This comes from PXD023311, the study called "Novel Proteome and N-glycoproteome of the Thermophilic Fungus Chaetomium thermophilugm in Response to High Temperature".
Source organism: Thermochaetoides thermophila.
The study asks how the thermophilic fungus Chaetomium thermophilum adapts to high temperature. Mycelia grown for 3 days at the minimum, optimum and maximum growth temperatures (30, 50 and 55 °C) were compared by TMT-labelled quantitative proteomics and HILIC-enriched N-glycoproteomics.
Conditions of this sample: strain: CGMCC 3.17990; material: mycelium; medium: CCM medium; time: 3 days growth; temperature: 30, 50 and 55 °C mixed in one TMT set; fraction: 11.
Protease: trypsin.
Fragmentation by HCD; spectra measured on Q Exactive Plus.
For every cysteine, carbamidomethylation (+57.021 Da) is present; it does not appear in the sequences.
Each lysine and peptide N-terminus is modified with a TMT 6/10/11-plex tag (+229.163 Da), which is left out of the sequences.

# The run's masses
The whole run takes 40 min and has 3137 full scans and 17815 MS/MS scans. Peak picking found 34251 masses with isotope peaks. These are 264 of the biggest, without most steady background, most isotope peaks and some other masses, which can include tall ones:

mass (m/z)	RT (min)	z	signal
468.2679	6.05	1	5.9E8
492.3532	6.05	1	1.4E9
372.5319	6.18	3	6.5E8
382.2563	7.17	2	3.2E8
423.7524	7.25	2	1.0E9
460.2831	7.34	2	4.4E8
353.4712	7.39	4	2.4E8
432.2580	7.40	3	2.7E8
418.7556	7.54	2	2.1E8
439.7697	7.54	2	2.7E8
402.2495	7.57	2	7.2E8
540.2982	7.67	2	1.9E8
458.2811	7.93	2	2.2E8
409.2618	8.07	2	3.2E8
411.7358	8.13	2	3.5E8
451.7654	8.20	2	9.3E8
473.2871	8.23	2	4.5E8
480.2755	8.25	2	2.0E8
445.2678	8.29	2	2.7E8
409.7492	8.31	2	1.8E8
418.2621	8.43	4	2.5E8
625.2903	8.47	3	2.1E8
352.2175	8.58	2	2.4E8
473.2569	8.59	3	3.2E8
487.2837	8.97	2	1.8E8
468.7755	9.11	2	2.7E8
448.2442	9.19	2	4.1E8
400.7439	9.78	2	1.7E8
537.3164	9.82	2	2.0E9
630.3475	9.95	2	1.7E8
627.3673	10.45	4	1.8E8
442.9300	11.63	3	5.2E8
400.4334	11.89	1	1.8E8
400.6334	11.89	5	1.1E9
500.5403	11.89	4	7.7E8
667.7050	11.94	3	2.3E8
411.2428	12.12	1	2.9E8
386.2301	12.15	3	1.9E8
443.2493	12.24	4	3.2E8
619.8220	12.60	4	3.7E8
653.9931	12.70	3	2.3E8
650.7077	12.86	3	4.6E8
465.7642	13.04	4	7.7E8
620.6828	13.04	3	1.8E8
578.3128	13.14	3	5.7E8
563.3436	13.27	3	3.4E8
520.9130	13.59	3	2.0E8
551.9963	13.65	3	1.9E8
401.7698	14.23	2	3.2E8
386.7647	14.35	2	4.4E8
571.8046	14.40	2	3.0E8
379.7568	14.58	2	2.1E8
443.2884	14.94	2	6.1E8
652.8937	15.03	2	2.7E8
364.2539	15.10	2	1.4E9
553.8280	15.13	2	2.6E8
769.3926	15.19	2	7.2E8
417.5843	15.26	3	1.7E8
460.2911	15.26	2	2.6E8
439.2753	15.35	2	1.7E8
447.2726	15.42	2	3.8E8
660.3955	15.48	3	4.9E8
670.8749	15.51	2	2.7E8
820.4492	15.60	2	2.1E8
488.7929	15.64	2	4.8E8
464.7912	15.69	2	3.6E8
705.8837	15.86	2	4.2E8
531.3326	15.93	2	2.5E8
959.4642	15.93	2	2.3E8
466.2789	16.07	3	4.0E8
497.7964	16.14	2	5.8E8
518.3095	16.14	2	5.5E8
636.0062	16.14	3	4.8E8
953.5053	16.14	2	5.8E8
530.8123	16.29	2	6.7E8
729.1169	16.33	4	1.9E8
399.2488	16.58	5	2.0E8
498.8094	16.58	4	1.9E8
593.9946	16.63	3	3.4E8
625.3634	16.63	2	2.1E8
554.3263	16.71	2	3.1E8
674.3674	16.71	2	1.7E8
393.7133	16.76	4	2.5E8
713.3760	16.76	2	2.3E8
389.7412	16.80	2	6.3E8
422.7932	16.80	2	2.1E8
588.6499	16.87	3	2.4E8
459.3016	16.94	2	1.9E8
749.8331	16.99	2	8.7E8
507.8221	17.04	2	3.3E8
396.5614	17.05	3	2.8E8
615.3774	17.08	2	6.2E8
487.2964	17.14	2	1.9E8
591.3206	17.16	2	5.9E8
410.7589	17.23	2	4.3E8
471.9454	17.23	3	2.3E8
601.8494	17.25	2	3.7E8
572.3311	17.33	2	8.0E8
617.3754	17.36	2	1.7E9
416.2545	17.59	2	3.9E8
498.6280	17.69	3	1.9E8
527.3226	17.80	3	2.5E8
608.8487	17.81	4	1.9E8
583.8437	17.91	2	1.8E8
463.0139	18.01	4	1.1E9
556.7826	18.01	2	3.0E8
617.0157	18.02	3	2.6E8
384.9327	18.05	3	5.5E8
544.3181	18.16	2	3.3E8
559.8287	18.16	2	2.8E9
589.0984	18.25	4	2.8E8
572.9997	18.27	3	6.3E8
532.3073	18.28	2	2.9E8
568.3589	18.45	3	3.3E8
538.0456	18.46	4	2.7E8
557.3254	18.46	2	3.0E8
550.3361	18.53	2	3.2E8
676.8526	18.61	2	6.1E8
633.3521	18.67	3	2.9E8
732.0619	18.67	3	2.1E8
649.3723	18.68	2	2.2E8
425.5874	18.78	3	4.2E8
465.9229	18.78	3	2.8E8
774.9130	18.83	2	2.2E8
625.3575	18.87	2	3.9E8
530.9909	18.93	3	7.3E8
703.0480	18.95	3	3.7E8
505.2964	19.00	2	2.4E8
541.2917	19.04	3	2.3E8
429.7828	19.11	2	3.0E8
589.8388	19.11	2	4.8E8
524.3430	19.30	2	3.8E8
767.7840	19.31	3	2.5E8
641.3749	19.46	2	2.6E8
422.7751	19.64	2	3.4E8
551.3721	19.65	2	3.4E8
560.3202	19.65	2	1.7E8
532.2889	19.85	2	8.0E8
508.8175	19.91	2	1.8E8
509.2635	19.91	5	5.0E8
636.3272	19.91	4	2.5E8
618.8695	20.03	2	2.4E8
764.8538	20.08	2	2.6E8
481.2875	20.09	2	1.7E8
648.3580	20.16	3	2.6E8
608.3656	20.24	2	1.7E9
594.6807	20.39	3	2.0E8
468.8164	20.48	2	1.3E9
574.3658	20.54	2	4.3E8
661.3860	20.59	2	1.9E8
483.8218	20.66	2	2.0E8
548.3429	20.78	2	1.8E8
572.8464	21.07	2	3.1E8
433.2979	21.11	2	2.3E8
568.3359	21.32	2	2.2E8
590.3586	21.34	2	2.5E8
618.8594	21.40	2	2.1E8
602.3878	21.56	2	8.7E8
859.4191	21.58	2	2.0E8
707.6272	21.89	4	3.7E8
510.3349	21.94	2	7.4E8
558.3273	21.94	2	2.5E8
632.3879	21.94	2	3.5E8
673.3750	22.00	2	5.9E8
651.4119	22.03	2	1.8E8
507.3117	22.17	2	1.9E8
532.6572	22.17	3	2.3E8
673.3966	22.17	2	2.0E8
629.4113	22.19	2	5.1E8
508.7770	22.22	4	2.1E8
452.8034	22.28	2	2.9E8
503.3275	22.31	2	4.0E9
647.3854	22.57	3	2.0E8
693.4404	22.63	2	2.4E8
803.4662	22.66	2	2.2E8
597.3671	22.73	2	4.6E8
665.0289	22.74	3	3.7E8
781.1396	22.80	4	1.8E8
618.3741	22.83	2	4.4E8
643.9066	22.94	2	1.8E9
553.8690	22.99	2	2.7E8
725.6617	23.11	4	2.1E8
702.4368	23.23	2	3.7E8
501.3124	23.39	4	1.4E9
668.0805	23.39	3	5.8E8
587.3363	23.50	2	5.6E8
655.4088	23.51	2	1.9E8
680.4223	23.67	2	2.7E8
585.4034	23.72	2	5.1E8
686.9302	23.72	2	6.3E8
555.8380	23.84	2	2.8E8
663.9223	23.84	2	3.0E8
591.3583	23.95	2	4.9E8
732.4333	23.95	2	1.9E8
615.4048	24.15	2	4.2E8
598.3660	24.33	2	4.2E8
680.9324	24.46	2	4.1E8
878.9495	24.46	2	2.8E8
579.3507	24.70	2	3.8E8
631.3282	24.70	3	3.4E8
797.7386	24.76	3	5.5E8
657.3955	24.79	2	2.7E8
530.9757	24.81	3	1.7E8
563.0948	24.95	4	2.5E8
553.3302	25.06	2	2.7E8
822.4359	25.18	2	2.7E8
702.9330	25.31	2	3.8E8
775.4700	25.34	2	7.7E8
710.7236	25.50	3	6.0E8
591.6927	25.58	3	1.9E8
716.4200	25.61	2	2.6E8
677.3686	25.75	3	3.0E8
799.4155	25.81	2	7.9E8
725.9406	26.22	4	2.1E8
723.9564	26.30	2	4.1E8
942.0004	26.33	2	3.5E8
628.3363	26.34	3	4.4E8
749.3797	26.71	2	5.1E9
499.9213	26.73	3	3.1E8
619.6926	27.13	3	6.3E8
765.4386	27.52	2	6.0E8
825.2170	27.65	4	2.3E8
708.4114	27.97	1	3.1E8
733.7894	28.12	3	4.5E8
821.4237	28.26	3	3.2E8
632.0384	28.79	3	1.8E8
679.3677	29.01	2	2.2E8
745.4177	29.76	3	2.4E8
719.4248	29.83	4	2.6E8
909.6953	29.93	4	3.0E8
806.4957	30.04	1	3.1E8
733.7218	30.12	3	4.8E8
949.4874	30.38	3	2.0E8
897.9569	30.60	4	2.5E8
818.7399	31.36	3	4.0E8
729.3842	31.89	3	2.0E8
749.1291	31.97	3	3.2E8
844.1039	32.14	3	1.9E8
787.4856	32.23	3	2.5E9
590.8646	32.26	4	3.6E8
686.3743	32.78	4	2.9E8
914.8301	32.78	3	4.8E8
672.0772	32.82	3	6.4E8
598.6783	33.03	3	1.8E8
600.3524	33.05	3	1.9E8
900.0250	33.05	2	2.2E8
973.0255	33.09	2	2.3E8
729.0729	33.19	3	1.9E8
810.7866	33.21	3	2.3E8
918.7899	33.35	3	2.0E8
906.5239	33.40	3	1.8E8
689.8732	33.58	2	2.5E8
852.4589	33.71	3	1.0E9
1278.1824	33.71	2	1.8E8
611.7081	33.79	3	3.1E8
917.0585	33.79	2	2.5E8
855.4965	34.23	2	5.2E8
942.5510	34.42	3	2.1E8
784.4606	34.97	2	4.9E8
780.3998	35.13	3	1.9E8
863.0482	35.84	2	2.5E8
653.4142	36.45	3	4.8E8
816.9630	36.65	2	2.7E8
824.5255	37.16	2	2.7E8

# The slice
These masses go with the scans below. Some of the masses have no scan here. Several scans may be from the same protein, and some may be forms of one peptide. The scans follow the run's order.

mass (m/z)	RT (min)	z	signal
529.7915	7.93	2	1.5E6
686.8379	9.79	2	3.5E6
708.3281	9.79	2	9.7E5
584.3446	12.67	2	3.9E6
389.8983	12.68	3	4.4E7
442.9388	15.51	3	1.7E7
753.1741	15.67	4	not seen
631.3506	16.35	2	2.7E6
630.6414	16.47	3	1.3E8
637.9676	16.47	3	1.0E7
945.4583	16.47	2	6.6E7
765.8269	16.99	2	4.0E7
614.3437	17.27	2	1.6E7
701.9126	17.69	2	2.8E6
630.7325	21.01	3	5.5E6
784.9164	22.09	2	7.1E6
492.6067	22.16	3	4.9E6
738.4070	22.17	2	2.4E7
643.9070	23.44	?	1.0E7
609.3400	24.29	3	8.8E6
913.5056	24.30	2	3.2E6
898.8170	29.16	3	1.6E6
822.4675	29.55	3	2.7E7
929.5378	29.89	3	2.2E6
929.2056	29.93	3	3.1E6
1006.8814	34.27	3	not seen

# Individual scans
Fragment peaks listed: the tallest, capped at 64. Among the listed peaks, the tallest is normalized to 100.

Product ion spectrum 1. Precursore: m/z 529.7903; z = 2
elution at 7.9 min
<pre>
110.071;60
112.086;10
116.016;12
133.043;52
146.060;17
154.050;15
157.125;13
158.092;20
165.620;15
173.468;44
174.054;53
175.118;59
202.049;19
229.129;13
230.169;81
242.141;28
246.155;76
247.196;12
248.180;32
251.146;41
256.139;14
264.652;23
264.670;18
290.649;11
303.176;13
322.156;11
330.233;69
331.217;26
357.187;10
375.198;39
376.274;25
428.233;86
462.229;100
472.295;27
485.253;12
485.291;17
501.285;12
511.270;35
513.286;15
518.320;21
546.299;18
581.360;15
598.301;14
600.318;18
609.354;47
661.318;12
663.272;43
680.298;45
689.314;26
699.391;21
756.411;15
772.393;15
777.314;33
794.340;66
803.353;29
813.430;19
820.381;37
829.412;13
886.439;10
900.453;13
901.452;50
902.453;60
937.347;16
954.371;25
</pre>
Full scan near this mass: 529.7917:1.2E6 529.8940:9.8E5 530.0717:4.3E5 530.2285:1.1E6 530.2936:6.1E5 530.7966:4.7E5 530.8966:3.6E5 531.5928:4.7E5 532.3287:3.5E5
Candidate sequences:
- GPESVNAR (very strong)
Fragment ions: y1 = 175.118; y2 = 246.155; y5 = 546.299; y7 = 772.393; b3 = 513.286; b4 = 600.318; b5 = 699.391; b6 = 813.430; y1-NH3 = 158.092; y2-NH3 = 229.129; a3 = 485.291; imm(R-NH3) = 112.086; tag ion = 230.169

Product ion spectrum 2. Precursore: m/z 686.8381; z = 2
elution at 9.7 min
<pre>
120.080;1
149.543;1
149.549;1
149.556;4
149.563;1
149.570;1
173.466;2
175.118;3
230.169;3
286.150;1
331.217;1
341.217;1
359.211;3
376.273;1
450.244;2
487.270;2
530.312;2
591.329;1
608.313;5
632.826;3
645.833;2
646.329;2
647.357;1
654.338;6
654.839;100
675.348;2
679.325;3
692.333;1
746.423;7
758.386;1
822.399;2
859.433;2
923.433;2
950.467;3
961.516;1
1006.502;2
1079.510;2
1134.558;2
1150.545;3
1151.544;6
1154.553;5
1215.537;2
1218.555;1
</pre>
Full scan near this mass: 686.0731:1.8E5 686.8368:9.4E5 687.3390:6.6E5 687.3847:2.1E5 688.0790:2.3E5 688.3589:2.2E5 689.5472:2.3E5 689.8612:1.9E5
Candidate sequences:
- EQSTM[+15.9949]TFQR (strong)
Fragment ions: y1 = 175.118; y3 = 450.244; b1 = 359.211; b2 = 487.270; b4 = 675.348; b6 = 923.433; y2-NH3 = 286.150; y8-CH4SO = 950.467; b5-CH4SO = 758.386; b6-CH4SO = 859.433; b7-CH4SO = 1006.502; b8-CH4SO = 1134.558; a1 = 331.217; a4 = 647.357; precursor-CH4SO²⁺ = 654.839; imm(F) = 120.080; tag ion = 230.169

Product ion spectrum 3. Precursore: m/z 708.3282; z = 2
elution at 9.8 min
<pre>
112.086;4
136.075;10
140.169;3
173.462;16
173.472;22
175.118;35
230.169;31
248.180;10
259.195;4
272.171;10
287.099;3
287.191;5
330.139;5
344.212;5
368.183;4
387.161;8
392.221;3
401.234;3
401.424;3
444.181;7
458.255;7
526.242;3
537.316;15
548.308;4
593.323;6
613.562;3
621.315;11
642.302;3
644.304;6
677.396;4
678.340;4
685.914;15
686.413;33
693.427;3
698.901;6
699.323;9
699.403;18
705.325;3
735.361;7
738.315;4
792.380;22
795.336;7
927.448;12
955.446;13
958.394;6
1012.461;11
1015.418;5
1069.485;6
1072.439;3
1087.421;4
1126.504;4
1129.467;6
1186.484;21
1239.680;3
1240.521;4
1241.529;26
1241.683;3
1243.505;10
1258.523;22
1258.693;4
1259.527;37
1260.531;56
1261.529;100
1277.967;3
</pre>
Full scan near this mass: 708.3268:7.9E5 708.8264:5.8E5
Candidate sequences:
- GGGGYGGGYGGGDR (very strong)
Fragment ions: y1 = 175.118; y8 = 738.315; y9 = 795.336; y10 = 958.394; y11 = 1015.418; y12 = 1072.439; y13 = 1129.467; b1 = 287.191; b2 = 344.212; b3 = 401.234; b4 = 458.255; b5 = 621.315; b6 = 678.340; b7 = 735.361; b8 = 792.380; b9 = 955.446; b10 = 1012.461; b11 = 1069.485; b12 = 1126.504; b13 = 1241.529; y3-NH3 = 330.139; y4-NH3 = 387.161; y5-NH3 = 444.181; a1 = 259.195; a5 = 593.323; a9 = 927.448; precursor-H2O²⁺ = 699.323; internal GGGD = 287.099; imm(R-NH3) = 112.086; imm(Y) = 136.075; tag ion = 230.169

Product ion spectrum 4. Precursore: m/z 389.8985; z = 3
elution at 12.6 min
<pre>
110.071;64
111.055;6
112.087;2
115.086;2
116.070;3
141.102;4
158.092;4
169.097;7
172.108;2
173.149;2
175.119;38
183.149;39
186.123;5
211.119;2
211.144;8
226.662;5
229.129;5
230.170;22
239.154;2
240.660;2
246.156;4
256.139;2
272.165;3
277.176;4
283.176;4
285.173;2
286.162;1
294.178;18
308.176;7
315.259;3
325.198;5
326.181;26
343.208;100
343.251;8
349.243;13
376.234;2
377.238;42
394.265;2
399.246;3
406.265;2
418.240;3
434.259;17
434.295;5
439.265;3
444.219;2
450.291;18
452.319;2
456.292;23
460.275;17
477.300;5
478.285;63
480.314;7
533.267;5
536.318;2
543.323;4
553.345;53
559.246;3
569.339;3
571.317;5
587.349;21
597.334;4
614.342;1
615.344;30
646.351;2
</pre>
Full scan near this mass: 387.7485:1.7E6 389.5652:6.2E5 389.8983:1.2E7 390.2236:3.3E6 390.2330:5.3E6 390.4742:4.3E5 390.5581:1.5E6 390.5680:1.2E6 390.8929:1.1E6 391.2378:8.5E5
Candidate sequences:
- FTHPLPAR (very strong)
Fragment ions: y1 = 175.119; y2 = 246.156; y3 = 343.208; y3²⁺ = 172.108; y4 = 456.292; y5 = 553.345; y5²⁺ = 277.176; b1 = 377.238; b2 = 478.285; b3 = 615.344; b3²⁺ = 308.176; y1-NH3 = 158.092; y2-NH3 = 229.129; y3-H2O = 325.198; y3-NH3 = 326.181; y4-NH3 = 439.265; y5-NH3 = 536.318; b2-H2O = 460.275; b3-H2O = 597.334; a1 = 349.243; a2 = 450.291; a3 = 587.349; internal PA-CO = 141.102; internal PA = 169.097; internal PL-CO = 183.149; internal PL = 211.144; imm(H) = 110.071; imm(R-NH3) = 112.087; tag ion = 230.170

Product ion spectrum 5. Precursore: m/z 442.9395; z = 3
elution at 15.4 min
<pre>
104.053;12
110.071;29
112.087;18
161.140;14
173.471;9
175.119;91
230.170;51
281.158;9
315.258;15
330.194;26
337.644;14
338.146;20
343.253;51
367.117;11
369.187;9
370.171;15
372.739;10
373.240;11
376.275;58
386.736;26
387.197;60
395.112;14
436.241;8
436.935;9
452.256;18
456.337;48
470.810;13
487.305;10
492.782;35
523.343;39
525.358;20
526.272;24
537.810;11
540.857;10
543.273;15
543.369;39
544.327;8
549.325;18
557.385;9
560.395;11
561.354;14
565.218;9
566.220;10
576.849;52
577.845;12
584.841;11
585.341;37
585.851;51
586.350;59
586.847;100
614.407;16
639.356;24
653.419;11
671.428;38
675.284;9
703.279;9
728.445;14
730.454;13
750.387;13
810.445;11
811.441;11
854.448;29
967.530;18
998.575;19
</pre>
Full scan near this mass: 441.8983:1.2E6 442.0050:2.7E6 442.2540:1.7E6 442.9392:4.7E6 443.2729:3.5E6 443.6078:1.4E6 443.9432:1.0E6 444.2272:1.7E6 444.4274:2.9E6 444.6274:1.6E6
Candidate sequences:
- IISQIRPDR (very strong)
Fragment ions: y1 = 175.119; y3 = 387.197; y7²⁺ = 436.241; y8²⁺ = 492.782; b1 = 343.253; b2 = 456.337; b3 = 543.369; b4 = 671.428; b6²⁺ = 470.810; b8²⁺ = 576.849; y3-H2O = 369.187; y3-NH3 = 370.171; y4-NH3 = 526.272; y5-NH3 = 639.356; y7-NH3 = 854.448; y8-NH3 = 967.530; b3-H2O = 525.358; b4-H2O = 653.419; a1 = 315.258; precursor-H2O³⁺ = 436.935; imm(R-NH3) = 112.087; tag ion = 230.170

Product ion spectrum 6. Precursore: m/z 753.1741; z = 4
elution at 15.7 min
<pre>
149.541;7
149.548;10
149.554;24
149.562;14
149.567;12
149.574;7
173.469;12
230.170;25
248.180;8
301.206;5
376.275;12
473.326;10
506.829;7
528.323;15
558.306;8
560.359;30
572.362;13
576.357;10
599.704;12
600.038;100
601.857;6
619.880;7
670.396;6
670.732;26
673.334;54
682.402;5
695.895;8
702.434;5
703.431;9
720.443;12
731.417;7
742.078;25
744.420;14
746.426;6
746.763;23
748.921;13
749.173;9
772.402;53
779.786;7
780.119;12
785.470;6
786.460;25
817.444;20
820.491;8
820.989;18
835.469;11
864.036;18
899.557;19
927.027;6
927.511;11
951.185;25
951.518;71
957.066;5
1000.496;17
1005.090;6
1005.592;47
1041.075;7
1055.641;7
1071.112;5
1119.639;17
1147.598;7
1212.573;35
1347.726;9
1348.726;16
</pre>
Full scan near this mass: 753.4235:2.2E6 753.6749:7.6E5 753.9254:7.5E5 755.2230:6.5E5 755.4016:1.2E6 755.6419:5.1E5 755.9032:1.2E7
Candidate sequences:
- AQEDVPMPDAPKKEPEPSK (very strong)
Fragment ions: y1 = 376.275; y3 = 560.359; y5 = 786.460; y9²⁺ = 864.036; y9³⁺ = 576.357; y10²⁺ = 899.557; y10³⁺ = 600.038; y11²⁺ = 957.066; y12²⁺ = 1005.592; y12³⁺ = 670.732; y13²⁺ = 1071.112; y14²⁺ = 1119.639; y14³⁺ = 746.763; y15³⁺ = 779.786; b1 = 301.206; b3 = 558.306; b4 = 673.334; b5 = 772.402; b7 = 1000.496; b9 = 1212.573; b14³⁺ = 742.078; b16³⁺ = 817.444; precursor-NH3⁴⁺ = 748.921; tag ion = 230.170; precursor-NH3⁴⁺ M+1 = 749.173; y15³⁺ M+1 = 780.119

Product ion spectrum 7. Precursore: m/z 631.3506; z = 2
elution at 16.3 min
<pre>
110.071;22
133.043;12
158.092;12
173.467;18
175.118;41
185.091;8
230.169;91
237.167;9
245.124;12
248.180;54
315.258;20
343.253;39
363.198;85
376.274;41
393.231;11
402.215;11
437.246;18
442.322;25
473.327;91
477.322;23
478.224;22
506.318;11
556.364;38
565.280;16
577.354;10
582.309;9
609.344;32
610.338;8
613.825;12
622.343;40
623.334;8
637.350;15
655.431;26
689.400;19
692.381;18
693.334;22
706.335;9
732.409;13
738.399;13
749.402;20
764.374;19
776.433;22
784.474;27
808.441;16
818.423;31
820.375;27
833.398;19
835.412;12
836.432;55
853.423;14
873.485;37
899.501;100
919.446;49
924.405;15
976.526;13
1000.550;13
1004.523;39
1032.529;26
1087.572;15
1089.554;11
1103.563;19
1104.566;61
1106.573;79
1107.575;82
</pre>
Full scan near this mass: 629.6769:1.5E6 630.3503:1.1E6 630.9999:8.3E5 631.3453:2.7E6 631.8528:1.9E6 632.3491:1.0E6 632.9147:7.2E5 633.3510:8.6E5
Candidate sequences:
- LVNVEDTSR (very strong)
Fragment ions: y1 = 175.118; y3 = 363.198; y4 = 478.224; y6 = 706.335; y7 = 820.375; y8 = 919.446; b1 = 343.253; b2 = 442.322; b3 = 556.364; b4 = 655.431; b5 = 784.474; b6 = 899.501; b7 = 1000.550; b8 = 1087.572; y1-NH3 = 158.092; y2-NH3 = 245.124; a1 = 315.258; precursor-H2O²⁺ = 622.343; tag ion = 230.169
Probable co-eluting peptide: GDYQACIDTCTK/3 at m/z 630.64, with y1 = 376.274; b2 = 402.215; y2 = 477.322; b3 = 565.280; y3 = 637.350; b4 = 693.334; y4 = 738.399; b5 = 764.374; y5 = 853.423; b6 = 924.405

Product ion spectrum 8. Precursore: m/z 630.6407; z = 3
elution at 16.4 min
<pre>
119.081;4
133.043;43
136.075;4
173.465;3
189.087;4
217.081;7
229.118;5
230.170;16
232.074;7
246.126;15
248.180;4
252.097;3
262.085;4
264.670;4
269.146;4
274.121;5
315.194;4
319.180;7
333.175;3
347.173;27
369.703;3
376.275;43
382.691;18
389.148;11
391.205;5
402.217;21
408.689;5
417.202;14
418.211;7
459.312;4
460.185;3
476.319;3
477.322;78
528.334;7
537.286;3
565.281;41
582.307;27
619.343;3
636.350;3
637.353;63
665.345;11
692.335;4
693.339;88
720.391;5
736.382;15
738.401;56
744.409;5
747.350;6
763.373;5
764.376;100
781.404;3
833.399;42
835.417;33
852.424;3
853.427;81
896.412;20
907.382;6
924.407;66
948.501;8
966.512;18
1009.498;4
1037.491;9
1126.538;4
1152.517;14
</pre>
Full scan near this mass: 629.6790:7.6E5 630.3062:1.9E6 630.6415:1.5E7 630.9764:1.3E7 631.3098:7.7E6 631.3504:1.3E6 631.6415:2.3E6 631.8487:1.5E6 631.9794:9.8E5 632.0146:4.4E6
Candidate sequences:
- GDYQACIDTCTK (very strong)
Fragment ions: y1 = 376.275; y2 = 477.322; y3 = 637.353; y3²⁺ = 319.180; y4 = 738.401; y4²⁺ = 369.703; y5 = 853.427; y6 = 966.512; y7 = 1126.538; b2 = 402.217; b3 = 565.281; b4 = 693.339; b5 = 764.376; b6 = 924.407; b7 = 1037.491; b8 = 1152.517; y2-H2O = 459.312; y3-H2O = 619.343; y4-H2O = 720.391; y5-H2O = 835.417; y5-H2O²⁺ = 418.211; y6-H2O = 948.501; b5-NH3 = 747.350; b6-NH3 = 907.382; a3 = 537.286; a4 = 665.345; a5 = 736.382; a6 = 896.412; a7 = 1009.498; internal DT-CO = 189.087; internal DT = 217.081; internal ID = 229.118; internal AC = 232.074; internal CI-CO = 246.126; internal TC = 262.085; internal CI = 274.121; internal CID = 389.148; internal ACID = 460.185; imm(C(cam)) = 133.043; imm(Y) = 136.075; tag ion = 230.170

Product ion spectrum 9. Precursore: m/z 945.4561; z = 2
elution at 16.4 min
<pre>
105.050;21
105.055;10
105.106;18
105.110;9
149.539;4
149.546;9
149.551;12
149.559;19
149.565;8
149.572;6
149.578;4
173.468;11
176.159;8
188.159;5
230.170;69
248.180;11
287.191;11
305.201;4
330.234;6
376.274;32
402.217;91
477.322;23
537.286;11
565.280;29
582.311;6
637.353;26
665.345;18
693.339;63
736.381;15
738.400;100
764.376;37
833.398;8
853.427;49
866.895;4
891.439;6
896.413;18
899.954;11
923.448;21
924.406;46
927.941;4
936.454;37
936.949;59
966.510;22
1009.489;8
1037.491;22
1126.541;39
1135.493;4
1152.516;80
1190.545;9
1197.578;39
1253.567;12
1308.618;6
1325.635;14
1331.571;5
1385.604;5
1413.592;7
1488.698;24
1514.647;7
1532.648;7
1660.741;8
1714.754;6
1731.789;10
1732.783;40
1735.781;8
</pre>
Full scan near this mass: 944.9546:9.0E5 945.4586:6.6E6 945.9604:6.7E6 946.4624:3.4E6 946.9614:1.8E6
Same neutral mass as scan 8, in a different charge state and at about the same time. Shared peaks include scan 8's b8, y1, y2, y3, y4, y5, y6 and y7.
Candidate sequences:
- GDYQACIDTCTK (very strong)
Fragment ions: y1 = 376.274; y2 = 477.322; y3 = 637.353; y4 = 738.400; y5 = 853.427; y6 = 966.510; y7 = 1126.541; y8 = 1197.578; y9 = 1325.635; y10 = 1488.698; b1 = 287.191; b2 = 402.217; b3 = 565.280; b4 = 693.339; b5 = 764.376; b6 = 924.406; b7 = 1037.491; b8 = 1152.516; b9 = 1253.567; b10 = 1413.592; b11 = 1514.647; y9-NH3 = 1308.618; b8-NH3 = 1135.493; a3 = 537.286; a4 = 665.345; a5 = 736.381; a6 = 896.413; a7 = 1009.489; a10 = 1385.604; precursor-H2O²⁺ = 936.454; precursor-NH3²⁺ = 936.949; tag ion = 230.170

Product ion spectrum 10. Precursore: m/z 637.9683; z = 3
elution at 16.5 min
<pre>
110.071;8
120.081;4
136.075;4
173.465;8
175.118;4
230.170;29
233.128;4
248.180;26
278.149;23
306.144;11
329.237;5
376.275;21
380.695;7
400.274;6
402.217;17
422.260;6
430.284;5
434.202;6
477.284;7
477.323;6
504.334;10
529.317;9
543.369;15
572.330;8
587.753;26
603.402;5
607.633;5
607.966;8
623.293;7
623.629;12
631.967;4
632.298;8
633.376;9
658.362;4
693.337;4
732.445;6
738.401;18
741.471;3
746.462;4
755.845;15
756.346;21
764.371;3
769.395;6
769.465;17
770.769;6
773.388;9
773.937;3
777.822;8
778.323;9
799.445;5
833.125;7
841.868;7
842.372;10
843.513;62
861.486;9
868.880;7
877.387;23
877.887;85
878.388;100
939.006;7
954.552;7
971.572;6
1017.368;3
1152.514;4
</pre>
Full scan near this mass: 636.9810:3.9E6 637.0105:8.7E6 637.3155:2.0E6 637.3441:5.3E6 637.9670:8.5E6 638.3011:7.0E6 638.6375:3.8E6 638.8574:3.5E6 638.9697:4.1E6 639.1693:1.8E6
Candidate sequences:
- GDYQACIDTCTK + a sodium ion in place of a proton (+21.982 Da) (site open) (weak)
Fragment ions: y1 = 376.275; y2 = 477.323; y4 = 738.401; y10²⁺ = 755.845; b2 = 402.217; b4 = 693.337; b5 = 764.371; precursor-H2O³⁺ = 631.967; precursor-NH3³⁺ = 632.298; imm(Y) = 136.075; tag ion = 230.170; y10²⁺ M+1 = 756.346

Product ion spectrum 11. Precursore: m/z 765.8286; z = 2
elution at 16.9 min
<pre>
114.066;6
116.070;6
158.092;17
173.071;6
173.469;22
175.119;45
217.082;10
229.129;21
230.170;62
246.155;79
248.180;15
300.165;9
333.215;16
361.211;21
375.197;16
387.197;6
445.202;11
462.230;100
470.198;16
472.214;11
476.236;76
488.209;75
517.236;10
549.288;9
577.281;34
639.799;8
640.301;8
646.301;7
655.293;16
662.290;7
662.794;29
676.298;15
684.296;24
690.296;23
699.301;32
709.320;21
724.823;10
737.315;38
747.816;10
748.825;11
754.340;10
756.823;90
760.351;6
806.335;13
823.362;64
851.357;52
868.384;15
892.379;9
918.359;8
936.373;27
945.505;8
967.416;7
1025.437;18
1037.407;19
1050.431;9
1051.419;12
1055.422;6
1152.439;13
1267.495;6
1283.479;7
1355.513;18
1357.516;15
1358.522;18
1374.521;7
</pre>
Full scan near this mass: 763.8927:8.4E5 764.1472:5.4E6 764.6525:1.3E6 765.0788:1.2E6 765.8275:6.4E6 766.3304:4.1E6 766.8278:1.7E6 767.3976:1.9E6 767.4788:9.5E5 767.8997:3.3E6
Candidate sequences: no reliable match

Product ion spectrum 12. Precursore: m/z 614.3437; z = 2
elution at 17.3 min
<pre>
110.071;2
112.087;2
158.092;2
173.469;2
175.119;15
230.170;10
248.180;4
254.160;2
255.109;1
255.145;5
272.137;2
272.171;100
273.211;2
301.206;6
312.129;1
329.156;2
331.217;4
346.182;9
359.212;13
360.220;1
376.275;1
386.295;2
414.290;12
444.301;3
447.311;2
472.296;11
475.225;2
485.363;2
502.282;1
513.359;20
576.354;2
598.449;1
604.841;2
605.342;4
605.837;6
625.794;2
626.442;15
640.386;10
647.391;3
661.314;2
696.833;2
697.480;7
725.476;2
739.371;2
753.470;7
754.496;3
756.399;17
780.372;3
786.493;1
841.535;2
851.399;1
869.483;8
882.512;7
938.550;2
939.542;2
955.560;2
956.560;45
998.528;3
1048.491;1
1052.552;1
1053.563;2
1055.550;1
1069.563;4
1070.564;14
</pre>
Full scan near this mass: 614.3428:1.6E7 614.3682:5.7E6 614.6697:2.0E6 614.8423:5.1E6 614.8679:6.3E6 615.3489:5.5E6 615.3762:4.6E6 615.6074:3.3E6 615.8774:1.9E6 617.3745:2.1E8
Candidate sequences:
- ELPAIEGNR (strong)
Fragment ions: y1 = 175.119; y3 = 346.182; y4 = 475.225; y7 = 756.399; y8 = 869.483; b1 = 359.212; b2 = 472.296; b4 = 640.386; b5 = 753.470; b6 = 882.512; y1-NH3 = 158.092; y2-NH3 = 272.137; y3-NH3 = 329.156; y7-NH3 = 739.371; a1 = 331.217; a2 = 444.301; a5 = 725.476; precursor-H2O²⁺ = 605.342; precursor-NH3²⁺ = 605.837; imm(R-NH3) = 112.087; tag ion = 230.170
Probable co-eluting peptide: ALVIAGSDPR/2 at m/z 614.37, with y2 = 272.171; b2 = 414.290; b3 = 513.359; b4 = 626.442; b5 = 697.480; b6 = 754.496; b7 = 841.535; b8 = 956.560

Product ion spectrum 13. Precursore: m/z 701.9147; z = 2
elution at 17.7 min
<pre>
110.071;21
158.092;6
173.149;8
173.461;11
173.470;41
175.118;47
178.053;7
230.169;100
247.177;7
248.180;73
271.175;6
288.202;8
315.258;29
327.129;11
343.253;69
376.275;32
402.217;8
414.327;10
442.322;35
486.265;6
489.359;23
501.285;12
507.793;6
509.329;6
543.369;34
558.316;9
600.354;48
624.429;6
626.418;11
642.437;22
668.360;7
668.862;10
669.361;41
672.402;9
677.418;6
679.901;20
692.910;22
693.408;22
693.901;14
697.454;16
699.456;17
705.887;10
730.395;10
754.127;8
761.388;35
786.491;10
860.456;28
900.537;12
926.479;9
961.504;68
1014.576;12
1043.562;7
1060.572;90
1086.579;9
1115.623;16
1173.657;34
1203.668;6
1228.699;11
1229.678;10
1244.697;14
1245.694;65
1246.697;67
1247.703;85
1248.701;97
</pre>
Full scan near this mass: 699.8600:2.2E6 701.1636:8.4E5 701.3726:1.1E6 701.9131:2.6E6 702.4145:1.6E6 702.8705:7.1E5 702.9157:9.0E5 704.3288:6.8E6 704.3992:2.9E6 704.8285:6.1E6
Candidate sequences:
- LVTVGSNNTIR (very strong)
Fragment ions: y1 = 175.118; y2 = 288.202; y7 = 761.388; y8 = 860.456; y9 = 961.504; y10 = 1060.572; b1 = 343.253; b2 = 442.322; b3 = 543.369; b4 = 642.437; b5 = 699.456; b6 = 786.491; b7 = 900.537; b8 = 1014.576; b9 = 1115.623; b10 = 1228.699; y1-NH3 = 158.092; y2-NH3 = 271.175; y4-NH3 = 486.265; b4-H2O = 624.429; a1 = 315.258; a2 = 414.327; precursor-H2O²⁺ = 692.910; tag ion = 230.169; precursor-H2O²⁺ M+1 = 693.408

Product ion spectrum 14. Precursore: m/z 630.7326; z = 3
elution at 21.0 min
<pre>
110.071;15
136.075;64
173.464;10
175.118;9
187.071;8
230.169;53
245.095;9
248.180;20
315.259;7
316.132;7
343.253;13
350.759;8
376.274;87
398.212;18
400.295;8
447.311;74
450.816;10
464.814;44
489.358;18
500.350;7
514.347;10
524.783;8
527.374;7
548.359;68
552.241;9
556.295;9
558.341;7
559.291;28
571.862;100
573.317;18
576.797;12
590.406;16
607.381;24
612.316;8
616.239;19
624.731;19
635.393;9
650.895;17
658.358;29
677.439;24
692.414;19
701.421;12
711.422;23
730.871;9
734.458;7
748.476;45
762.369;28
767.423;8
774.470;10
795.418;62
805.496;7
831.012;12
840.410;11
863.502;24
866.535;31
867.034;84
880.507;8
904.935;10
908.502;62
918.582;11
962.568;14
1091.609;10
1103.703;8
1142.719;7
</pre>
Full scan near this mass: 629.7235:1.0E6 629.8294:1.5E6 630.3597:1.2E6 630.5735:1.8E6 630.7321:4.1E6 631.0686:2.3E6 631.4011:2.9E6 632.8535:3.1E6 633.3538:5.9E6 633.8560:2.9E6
Candidate sequences:
- LKVEVDASTIK (very strong)
Fragment ions: y1 = 376.274; y2 = 489.358; y3 = 590.406; y4 = 677.439; y5 = 748.476; y6 = 863.502; y7 = 962.568; y8 = 1091.609; y10²⁺ = 774.470; b1 = 343.253; b2²⁺ = 350.759; b3²⁺ = 400.295; b4²⁺ = 464.814; b5²⁺ = 514.347; b6 = 1142.719; b6²⁺ = 571.862; b7²⁺ = 607.381; b8²⁺ = 650.895; b9²⁺ = 701.421; b9-H2O²⁺ = 692.414; a1 = 315.259; precursor-H2O³⁺ = 624.731; tag ion = 230.169

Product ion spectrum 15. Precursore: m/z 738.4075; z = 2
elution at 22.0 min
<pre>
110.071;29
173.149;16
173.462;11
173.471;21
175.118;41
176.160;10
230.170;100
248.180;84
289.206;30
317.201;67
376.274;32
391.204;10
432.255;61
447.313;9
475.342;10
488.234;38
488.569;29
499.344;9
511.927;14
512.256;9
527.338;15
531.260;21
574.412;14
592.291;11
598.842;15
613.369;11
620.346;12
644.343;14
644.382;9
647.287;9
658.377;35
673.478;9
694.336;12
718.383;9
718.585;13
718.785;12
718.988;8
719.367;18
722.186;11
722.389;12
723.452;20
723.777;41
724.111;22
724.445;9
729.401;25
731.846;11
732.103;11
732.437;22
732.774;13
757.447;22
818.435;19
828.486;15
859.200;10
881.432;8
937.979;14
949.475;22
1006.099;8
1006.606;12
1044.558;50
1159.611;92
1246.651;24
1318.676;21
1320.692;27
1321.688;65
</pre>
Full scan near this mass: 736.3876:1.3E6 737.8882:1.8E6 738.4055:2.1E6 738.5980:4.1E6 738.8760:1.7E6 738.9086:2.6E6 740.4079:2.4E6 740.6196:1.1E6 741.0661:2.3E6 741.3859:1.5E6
Candidate sequences:
- SPIMVATDVASR (very strong)
Fragment ions: y1 = 175.118; y4 = 432.255; y7 = 719.367; y8 = 818.435; y9 = 949.475; y11 = 1159.611; b1 = 317.201; b3 = 527.338; b4 = 658.377; b5 = 757.447; b6 = 828.486; b8 = 1044.558; a1 = 289.206; a3 = 499.344; precursor-H2O²⁺ = 729.401; tag ion = 230.170

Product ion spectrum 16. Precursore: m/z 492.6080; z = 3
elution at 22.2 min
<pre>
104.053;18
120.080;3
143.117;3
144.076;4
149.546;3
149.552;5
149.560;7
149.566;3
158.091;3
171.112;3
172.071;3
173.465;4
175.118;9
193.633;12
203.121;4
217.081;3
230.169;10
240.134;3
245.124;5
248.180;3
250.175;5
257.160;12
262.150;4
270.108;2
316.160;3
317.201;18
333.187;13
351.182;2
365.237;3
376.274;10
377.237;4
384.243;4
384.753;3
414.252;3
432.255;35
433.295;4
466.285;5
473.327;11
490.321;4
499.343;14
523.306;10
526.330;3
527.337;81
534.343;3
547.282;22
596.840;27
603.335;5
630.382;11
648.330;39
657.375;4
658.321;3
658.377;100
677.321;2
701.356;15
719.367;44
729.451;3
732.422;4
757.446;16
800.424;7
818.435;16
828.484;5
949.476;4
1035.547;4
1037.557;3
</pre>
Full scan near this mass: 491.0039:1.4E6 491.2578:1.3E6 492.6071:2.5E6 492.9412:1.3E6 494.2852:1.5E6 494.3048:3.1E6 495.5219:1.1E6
The same neutral mass as scan 15, in a different charge state and at about the same time. The peaks in common include scan 15's b4, b5, b6, y1, y4, y7, y8 and y9.
Candidate sequences:
- SPIMVATDVASR (very strong)
Fragment ions: y1 = 175.118; y2 = 262.150; y3 = 333.187; y4 = 432.255; y5 = 547.282; y6 = 648.330; y7 = 719.367; y8 = 818.435; y9 = 949.476; b1 = 317.201; b2 = 414.252; b3 = 527.337; b4 = 658.377; b5 = 757.446; b6 = 828.484; y1-NH3 = 158.091; y2-NH3 = 245.124; y3-NH3 = 316.160; y7-H2O = 701.356; y7-H2O²⁺ = 351.182; y8-H2O = 800.424; a3 = 499.343; a4 = 630.382; a5 = 729.451; internal VA-CO = 143.117; internal VA = 171.112; internal TD = 217.081; imm(M) = 104.053; tag ion = 230.169

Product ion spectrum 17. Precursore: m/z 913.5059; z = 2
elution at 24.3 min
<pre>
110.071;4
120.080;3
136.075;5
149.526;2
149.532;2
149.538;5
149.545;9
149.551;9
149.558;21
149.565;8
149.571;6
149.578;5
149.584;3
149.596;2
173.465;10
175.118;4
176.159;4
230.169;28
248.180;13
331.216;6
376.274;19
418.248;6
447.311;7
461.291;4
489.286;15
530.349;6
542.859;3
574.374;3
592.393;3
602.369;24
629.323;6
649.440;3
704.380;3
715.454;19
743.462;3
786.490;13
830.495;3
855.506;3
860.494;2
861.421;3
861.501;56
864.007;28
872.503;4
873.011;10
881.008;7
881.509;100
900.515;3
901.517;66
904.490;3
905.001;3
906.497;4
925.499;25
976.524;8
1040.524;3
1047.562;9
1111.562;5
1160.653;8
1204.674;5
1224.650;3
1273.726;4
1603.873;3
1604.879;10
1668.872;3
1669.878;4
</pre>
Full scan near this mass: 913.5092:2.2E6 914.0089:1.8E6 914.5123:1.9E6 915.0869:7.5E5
Candidate sequences:
- TSALLADPSFM[+15.9949]AK (very strong)
Fragment ions: y1 = 376.274; y2 = 447.311; y6 = 925.499; y7 = 1040.524; y8 = 1111.562; y9 = 1224.650; b1 = 331.216; b2 = 418.248; b3 = 489.286; b4 = 602.369; b5 = 715.454; b6 = 786.490; b7 = 901.517; y3-CH4SO = 530.349; y6-CH4SO = 861.501; y7-CH4SO = 976.524; y8-CH4SO = 1047.562; y9-CH4SO = 1160.653; y10-CH4SO = 1273.726; a3 = 461.291; a4 = 574.374; precursor-CH4SO²⁺ = 881.509; precursor-NH3²⁺ = 905.001; imm(F) = 120.080; tag ion = 230.169

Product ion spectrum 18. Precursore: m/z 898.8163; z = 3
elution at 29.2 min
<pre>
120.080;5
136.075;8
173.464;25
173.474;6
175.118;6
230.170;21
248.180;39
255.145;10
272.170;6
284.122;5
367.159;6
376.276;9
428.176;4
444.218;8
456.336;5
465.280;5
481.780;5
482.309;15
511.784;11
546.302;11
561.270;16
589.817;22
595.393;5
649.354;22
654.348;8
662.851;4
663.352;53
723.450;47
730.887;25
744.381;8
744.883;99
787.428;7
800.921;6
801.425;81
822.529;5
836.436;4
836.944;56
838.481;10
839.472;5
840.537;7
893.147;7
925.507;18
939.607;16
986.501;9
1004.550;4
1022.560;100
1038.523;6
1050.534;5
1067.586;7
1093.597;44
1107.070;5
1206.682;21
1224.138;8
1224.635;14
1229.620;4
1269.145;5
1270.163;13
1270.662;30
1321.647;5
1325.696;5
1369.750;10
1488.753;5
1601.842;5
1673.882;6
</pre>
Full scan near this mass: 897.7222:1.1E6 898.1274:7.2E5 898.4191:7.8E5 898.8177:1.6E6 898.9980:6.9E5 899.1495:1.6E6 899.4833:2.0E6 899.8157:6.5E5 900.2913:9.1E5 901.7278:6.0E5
Candidate sequences: no confident match

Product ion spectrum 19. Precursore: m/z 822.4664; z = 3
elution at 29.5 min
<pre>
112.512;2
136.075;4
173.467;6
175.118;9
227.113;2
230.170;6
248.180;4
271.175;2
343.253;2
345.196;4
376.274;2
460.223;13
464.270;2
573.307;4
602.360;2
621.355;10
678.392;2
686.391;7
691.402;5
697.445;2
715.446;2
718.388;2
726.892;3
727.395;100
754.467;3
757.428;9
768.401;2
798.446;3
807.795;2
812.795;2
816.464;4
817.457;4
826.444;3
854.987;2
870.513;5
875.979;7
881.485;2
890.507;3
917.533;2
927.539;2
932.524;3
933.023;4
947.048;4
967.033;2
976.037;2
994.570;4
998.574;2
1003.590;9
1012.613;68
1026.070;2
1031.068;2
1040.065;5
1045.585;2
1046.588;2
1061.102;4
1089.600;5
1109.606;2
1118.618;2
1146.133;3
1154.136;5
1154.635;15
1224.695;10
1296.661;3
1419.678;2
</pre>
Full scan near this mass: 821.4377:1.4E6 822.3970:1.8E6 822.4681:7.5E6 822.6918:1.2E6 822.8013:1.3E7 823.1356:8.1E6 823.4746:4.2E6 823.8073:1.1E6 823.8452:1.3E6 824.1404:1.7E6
Candidate sequences:
- DDILALGASRPDPTVISQVIR (very strong)
Fragment ions: y1 = 175.118; y5 = 602.360; y6 = 715.446; y9 = 1012.613; y11 = 1224.695; y15²⁺ = 798.446; y16²⁺ = 854.987; y17²⁺ = 890.507; y18²⁺ = 947.048; y19²⁺ = 1003.590; y20²⁺ = 1061.102; b1 = 345.196; b2 = 460.223; b3 = 573.307; b4 = 686.391; b5 = 757.428; b6 = 870.513; b7 = 927.539; b8 = 998.574; b10²⁺ = 621.355; b12²⁺ = 727.395; b14²⁺ = 826.444; b15²⁺ = 875.979; b16²⁺ = 932.524; b17²⁺ = 976.037; b18²⁺ = 1040.065; b19²⁺ = 1089.600; b20²⁺ = 1146.133; y2-NH3 = 271.175; b12-H2O²⁺ = 718.388; b17-H2O²⁺ = 967.033; b18-H2O²⁺ = 1031.068; precursor-H2O³⁺ = 816.464; tag ion = 230.170; b16²⁺ M+1 = 933.023

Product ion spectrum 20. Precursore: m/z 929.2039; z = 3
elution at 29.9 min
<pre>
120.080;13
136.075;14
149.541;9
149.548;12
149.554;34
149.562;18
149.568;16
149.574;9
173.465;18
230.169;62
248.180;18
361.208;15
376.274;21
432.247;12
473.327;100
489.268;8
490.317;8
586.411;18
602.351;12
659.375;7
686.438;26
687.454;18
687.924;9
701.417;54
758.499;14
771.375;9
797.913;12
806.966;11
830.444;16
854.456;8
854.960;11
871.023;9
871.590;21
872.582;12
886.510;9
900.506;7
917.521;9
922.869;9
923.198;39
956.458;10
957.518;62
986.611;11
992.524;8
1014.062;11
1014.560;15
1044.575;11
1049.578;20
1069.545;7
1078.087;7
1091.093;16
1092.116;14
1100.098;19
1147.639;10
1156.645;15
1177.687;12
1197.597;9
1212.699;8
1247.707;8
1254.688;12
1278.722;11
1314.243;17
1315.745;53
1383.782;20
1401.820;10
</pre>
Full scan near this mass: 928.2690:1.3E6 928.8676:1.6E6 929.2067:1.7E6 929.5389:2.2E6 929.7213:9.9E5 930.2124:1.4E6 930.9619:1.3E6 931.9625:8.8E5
Candidate sequences:
- MAGLGSGLQKPNWDLATLPK at M+1 (very strong)
Fragment ions: y1 = 376.274; y2 = 473.327; y3 = 586.411; y4 = 687.454; y5 = 758.499; y6 = 871.590; y7 = 986.611; y10 = 1383.782; y11²⁺ = 871.023; y16²⁺ = 1092.116; y19²⁺ = 1212.699; b1 = 361.208; b2 = 432.247; b3 = 489.268; b4 = 602.351; b5 = 659.375; b9 = 1044.575; b10 = 1401.820; b10²⁺ = 701.417; b12²⁺ = 806.966; b14²⁺ = 957.518; b15²⁺ = 1014.062; b16²⁺ = 1049.578; b17²⁺ = 1100.098; b18²⁺ = 1156.645; b17-H2O²⁺ = 1091.093; b18-H2O²⁺ = 1147.639; precursor-H2O³⁺ = 922.869; precursor-NH3³⁺ = 923.198; tag ion = 230.169; b15²⁺ M+1 = 1014.560

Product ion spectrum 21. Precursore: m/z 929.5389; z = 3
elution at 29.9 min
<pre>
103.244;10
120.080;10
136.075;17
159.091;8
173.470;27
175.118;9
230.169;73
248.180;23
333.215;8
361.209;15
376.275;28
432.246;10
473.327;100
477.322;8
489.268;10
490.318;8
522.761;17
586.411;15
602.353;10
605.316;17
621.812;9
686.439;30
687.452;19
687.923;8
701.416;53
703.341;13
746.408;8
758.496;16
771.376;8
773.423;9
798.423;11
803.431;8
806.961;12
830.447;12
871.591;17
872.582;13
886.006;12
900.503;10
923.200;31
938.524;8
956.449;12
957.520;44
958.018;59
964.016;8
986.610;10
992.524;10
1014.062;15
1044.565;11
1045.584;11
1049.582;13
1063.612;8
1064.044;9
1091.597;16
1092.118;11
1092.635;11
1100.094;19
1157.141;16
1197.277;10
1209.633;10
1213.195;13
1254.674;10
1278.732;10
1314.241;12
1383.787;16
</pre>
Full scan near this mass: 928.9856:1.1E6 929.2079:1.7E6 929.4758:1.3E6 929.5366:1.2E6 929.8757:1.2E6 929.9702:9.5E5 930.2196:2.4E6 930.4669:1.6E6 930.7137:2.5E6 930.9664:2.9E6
Candidate sequences:
- MAGLGSGLQKPNWDLATLPK at M+2 (very strong)
Fragment ions: y1 = 376.275; y2 = 473.327; y3 = 586.411; y4 = 687.452; y5 = 758.496; y6 = 871.591; y7 = 986.610; y10 = 1383.787; y15²⁺ = 1063.612; y16²⁺ = 1092.118; b1 = 361.209; b2 = 432.246; b3 = 489.268; b4 = 602.353; b6 = 746.408; b7 = 803.431; b9 = 1044.565; b10²⁺ = 701.416; b12²⁺ = 806.961; b14²⁺ = 957.520; b15²⁺ = 1014.062; b16²⁺ = 1049.582; b17²⁺ = 1100.094; b17-NH3²⁺ = 1091.597; a1 = 333.215; precursor-NH3³⁺ = 923.200; imm(W) = 159.091; tag ion = 230.169; b14²⁺ M+1 = 958.018

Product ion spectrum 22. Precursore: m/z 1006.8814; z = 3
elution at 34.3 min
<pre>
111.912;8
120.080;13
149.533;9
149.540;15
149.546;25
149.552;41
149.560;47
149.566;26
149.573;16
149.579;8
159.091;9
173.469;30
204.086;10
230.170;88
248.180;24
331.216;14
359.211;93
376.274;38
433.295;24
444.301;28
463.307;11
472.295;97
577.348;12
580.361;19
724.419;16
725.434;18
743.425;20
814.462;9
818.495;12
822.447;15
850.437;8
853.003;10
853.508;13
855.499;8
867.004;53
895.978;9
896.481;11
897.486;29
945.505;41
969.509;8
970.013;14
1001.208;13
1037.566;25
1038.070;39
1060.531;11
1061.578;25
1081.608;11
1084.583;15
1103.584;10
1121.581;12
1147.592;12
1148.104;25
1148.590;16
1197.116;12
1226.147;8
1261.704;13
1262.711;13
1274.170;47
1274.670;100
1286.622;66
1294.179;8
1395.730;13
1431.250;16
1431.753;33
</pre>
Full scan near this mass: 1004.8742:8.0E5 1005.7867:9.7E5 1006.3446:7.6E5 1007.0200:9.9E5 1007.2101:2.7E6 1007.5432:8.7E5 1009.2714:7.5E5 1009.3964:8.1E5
Candidate sequences:
- EIPGVGDLAFFKPEDMAYFGK (very strong)
Fragment ions: y1 = 376.274; y2 = 433.295; y3 = 580.361; y4 = 743.425; y5 = 814.462; y6 = 945.505; y7 = 1060.531; y9 = 1286.622; y10²⁺ = 822.447; y11²⁺ = 895.978; y12²⁺ = 969.509; y14²⁺ = 1061.578; y16²⁺ = 1147.592; y17²⁺ = 1197.116; y19²⁺ = 1274.170; b1 = 359.211; b2 = 472.295; b5 = 725.434; b7 = 897.486; b9 = 1081.608; b12²⁺ = 867.004; b15²⁺ = 1037.566; a1 = 331.216; a2 = 444.301; precursor-NH3³⁺ = 1001.208; imm(F) = 120.080; tag ion = 230.170; y11²⁺ M+1 = 896.481; y12²⁺ M+1 = 970.013; b15²⁺ M+1 = 1038.070; y16²⁺ M+1 = 1148.104; y19²⁺ M+1 = 1274.670

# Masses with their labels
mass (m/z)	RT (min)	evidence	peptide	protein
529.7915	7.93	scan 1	GPESVNAR	TOG domain-containing protein (G0RZM7)
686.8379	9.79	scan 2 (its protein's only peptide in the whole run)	EQSTM[+15.9949]TFQR	LsmAD domain-containing protein (G0S224) (rests on one peptide)
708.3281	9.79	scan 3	GGGGYGGGYGGGDR	DBP2
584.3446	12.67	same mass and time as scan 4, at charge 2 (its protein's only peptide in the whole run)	FTHPLPAR	60S ribosomal protein l33-like protein (G0SCL3) (rests on one peptide)
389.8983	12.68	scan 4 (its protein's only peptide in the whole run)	FTHPLPAR	60S ribosomal protein l33-like protein (G0SCL3) (rests on one peptide)
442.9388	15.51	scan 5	IISQIRPDR	DBP2
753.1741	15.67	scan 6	AQEDVPMPDAPKKEPEPSK	Putative heat shock protein (G0SBY8)
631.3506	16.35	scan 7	LVNVEDTSR	Uncharacterized protein (G0RY48)
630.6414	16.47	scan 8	GDYQACIDTCTK	Putative heat shock protein (G0SBY8)
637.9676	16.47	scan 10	GDYQACIDTCTK + a sodium ion in place of a proton (+21.982 Da) (site open) (only a guess)	Putative heat shock protein (G0SBY8), if the peptide is right
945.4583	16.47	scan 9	GDYQACIDTCTK	Putative heat shock protein (G0SBY8)
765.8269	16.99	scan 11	unlabelled	-
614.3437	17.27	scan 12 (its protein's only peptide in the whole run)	ELPAIEGNR	Uncharacterized protein (G0RZD1) (rests on one peptide)
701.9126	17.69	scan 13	LVTVGSNNTIR	Uncharacterized protein (G0RY48)
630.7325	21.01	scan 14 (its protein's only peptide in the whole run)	LKVEVDASTIK	PWI domain-containing protein (G0S6S4) (rests on one peptide)
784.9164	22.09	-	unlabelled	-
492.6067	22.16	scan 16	SPIMVATDVASR	DBP2
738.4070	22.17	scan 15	SPIMVATDVASR	DBP2
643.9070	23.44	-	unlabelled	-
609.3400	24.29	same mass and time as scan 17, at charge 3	TSALLADPSFM[+15.9949]AK	Putative heat shock protein (G0SBY8)
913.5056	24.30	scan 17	TSALLADPSFM[+15.9949]AK	Putative heat shock protein (G0SBY8)
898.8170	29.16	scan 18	unlabelled	-
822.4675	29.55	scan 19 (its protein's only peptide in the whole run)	DDILALGASRPDPTVISQVIR	Uncharacterized protein (G0RXT1) (rests on one peptide)
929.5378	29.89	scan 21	MAGLGSGLQKPNWDLATLPK at M+2	DBP2
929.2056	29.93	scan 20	MAGLGSGLQKPNWDLATLPK at M+1	DBP2
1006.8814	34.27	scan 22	EIPGVGDLAFFKPEDMAYFGK	TOG domain-containing protein (G0RZM7)

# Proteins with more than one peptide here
- Scans 1 and 22: 2 peptides of TOG domain-containing protein (CTHT_0003510, G0RZM7, Chaetomium thermophilum). These scans cover residues 376-396 and 949-956 of its 1204 residues.
- Scans 3, 5, 15, 16, 20 and 21: 4 peptides of ATP-dependent RNA helicase DBP2 (DBP2, G0SFM2, Chaetomium thermophilum). These scans cover residues 51-64, 69-88, 300-308 and 429-440 of its 556 residues.
- Scans 6, 8, 9 and 17: 3 peptides of Putative heat shock protein (CTHT_0055270, G0SBY8, Chaetomium thermophilum). These scans cover residues 154-166, 214-232 and 304-315 of its 583 residues. Scan 10 may belong here too.
- Scans 7 and 13: 2 peptides of Uncharacterized protein (CTHT_0005410, G0RY48, Chaetomium thermophilum). These scans cover residues 31-41 and 124-132 of its 871 residues.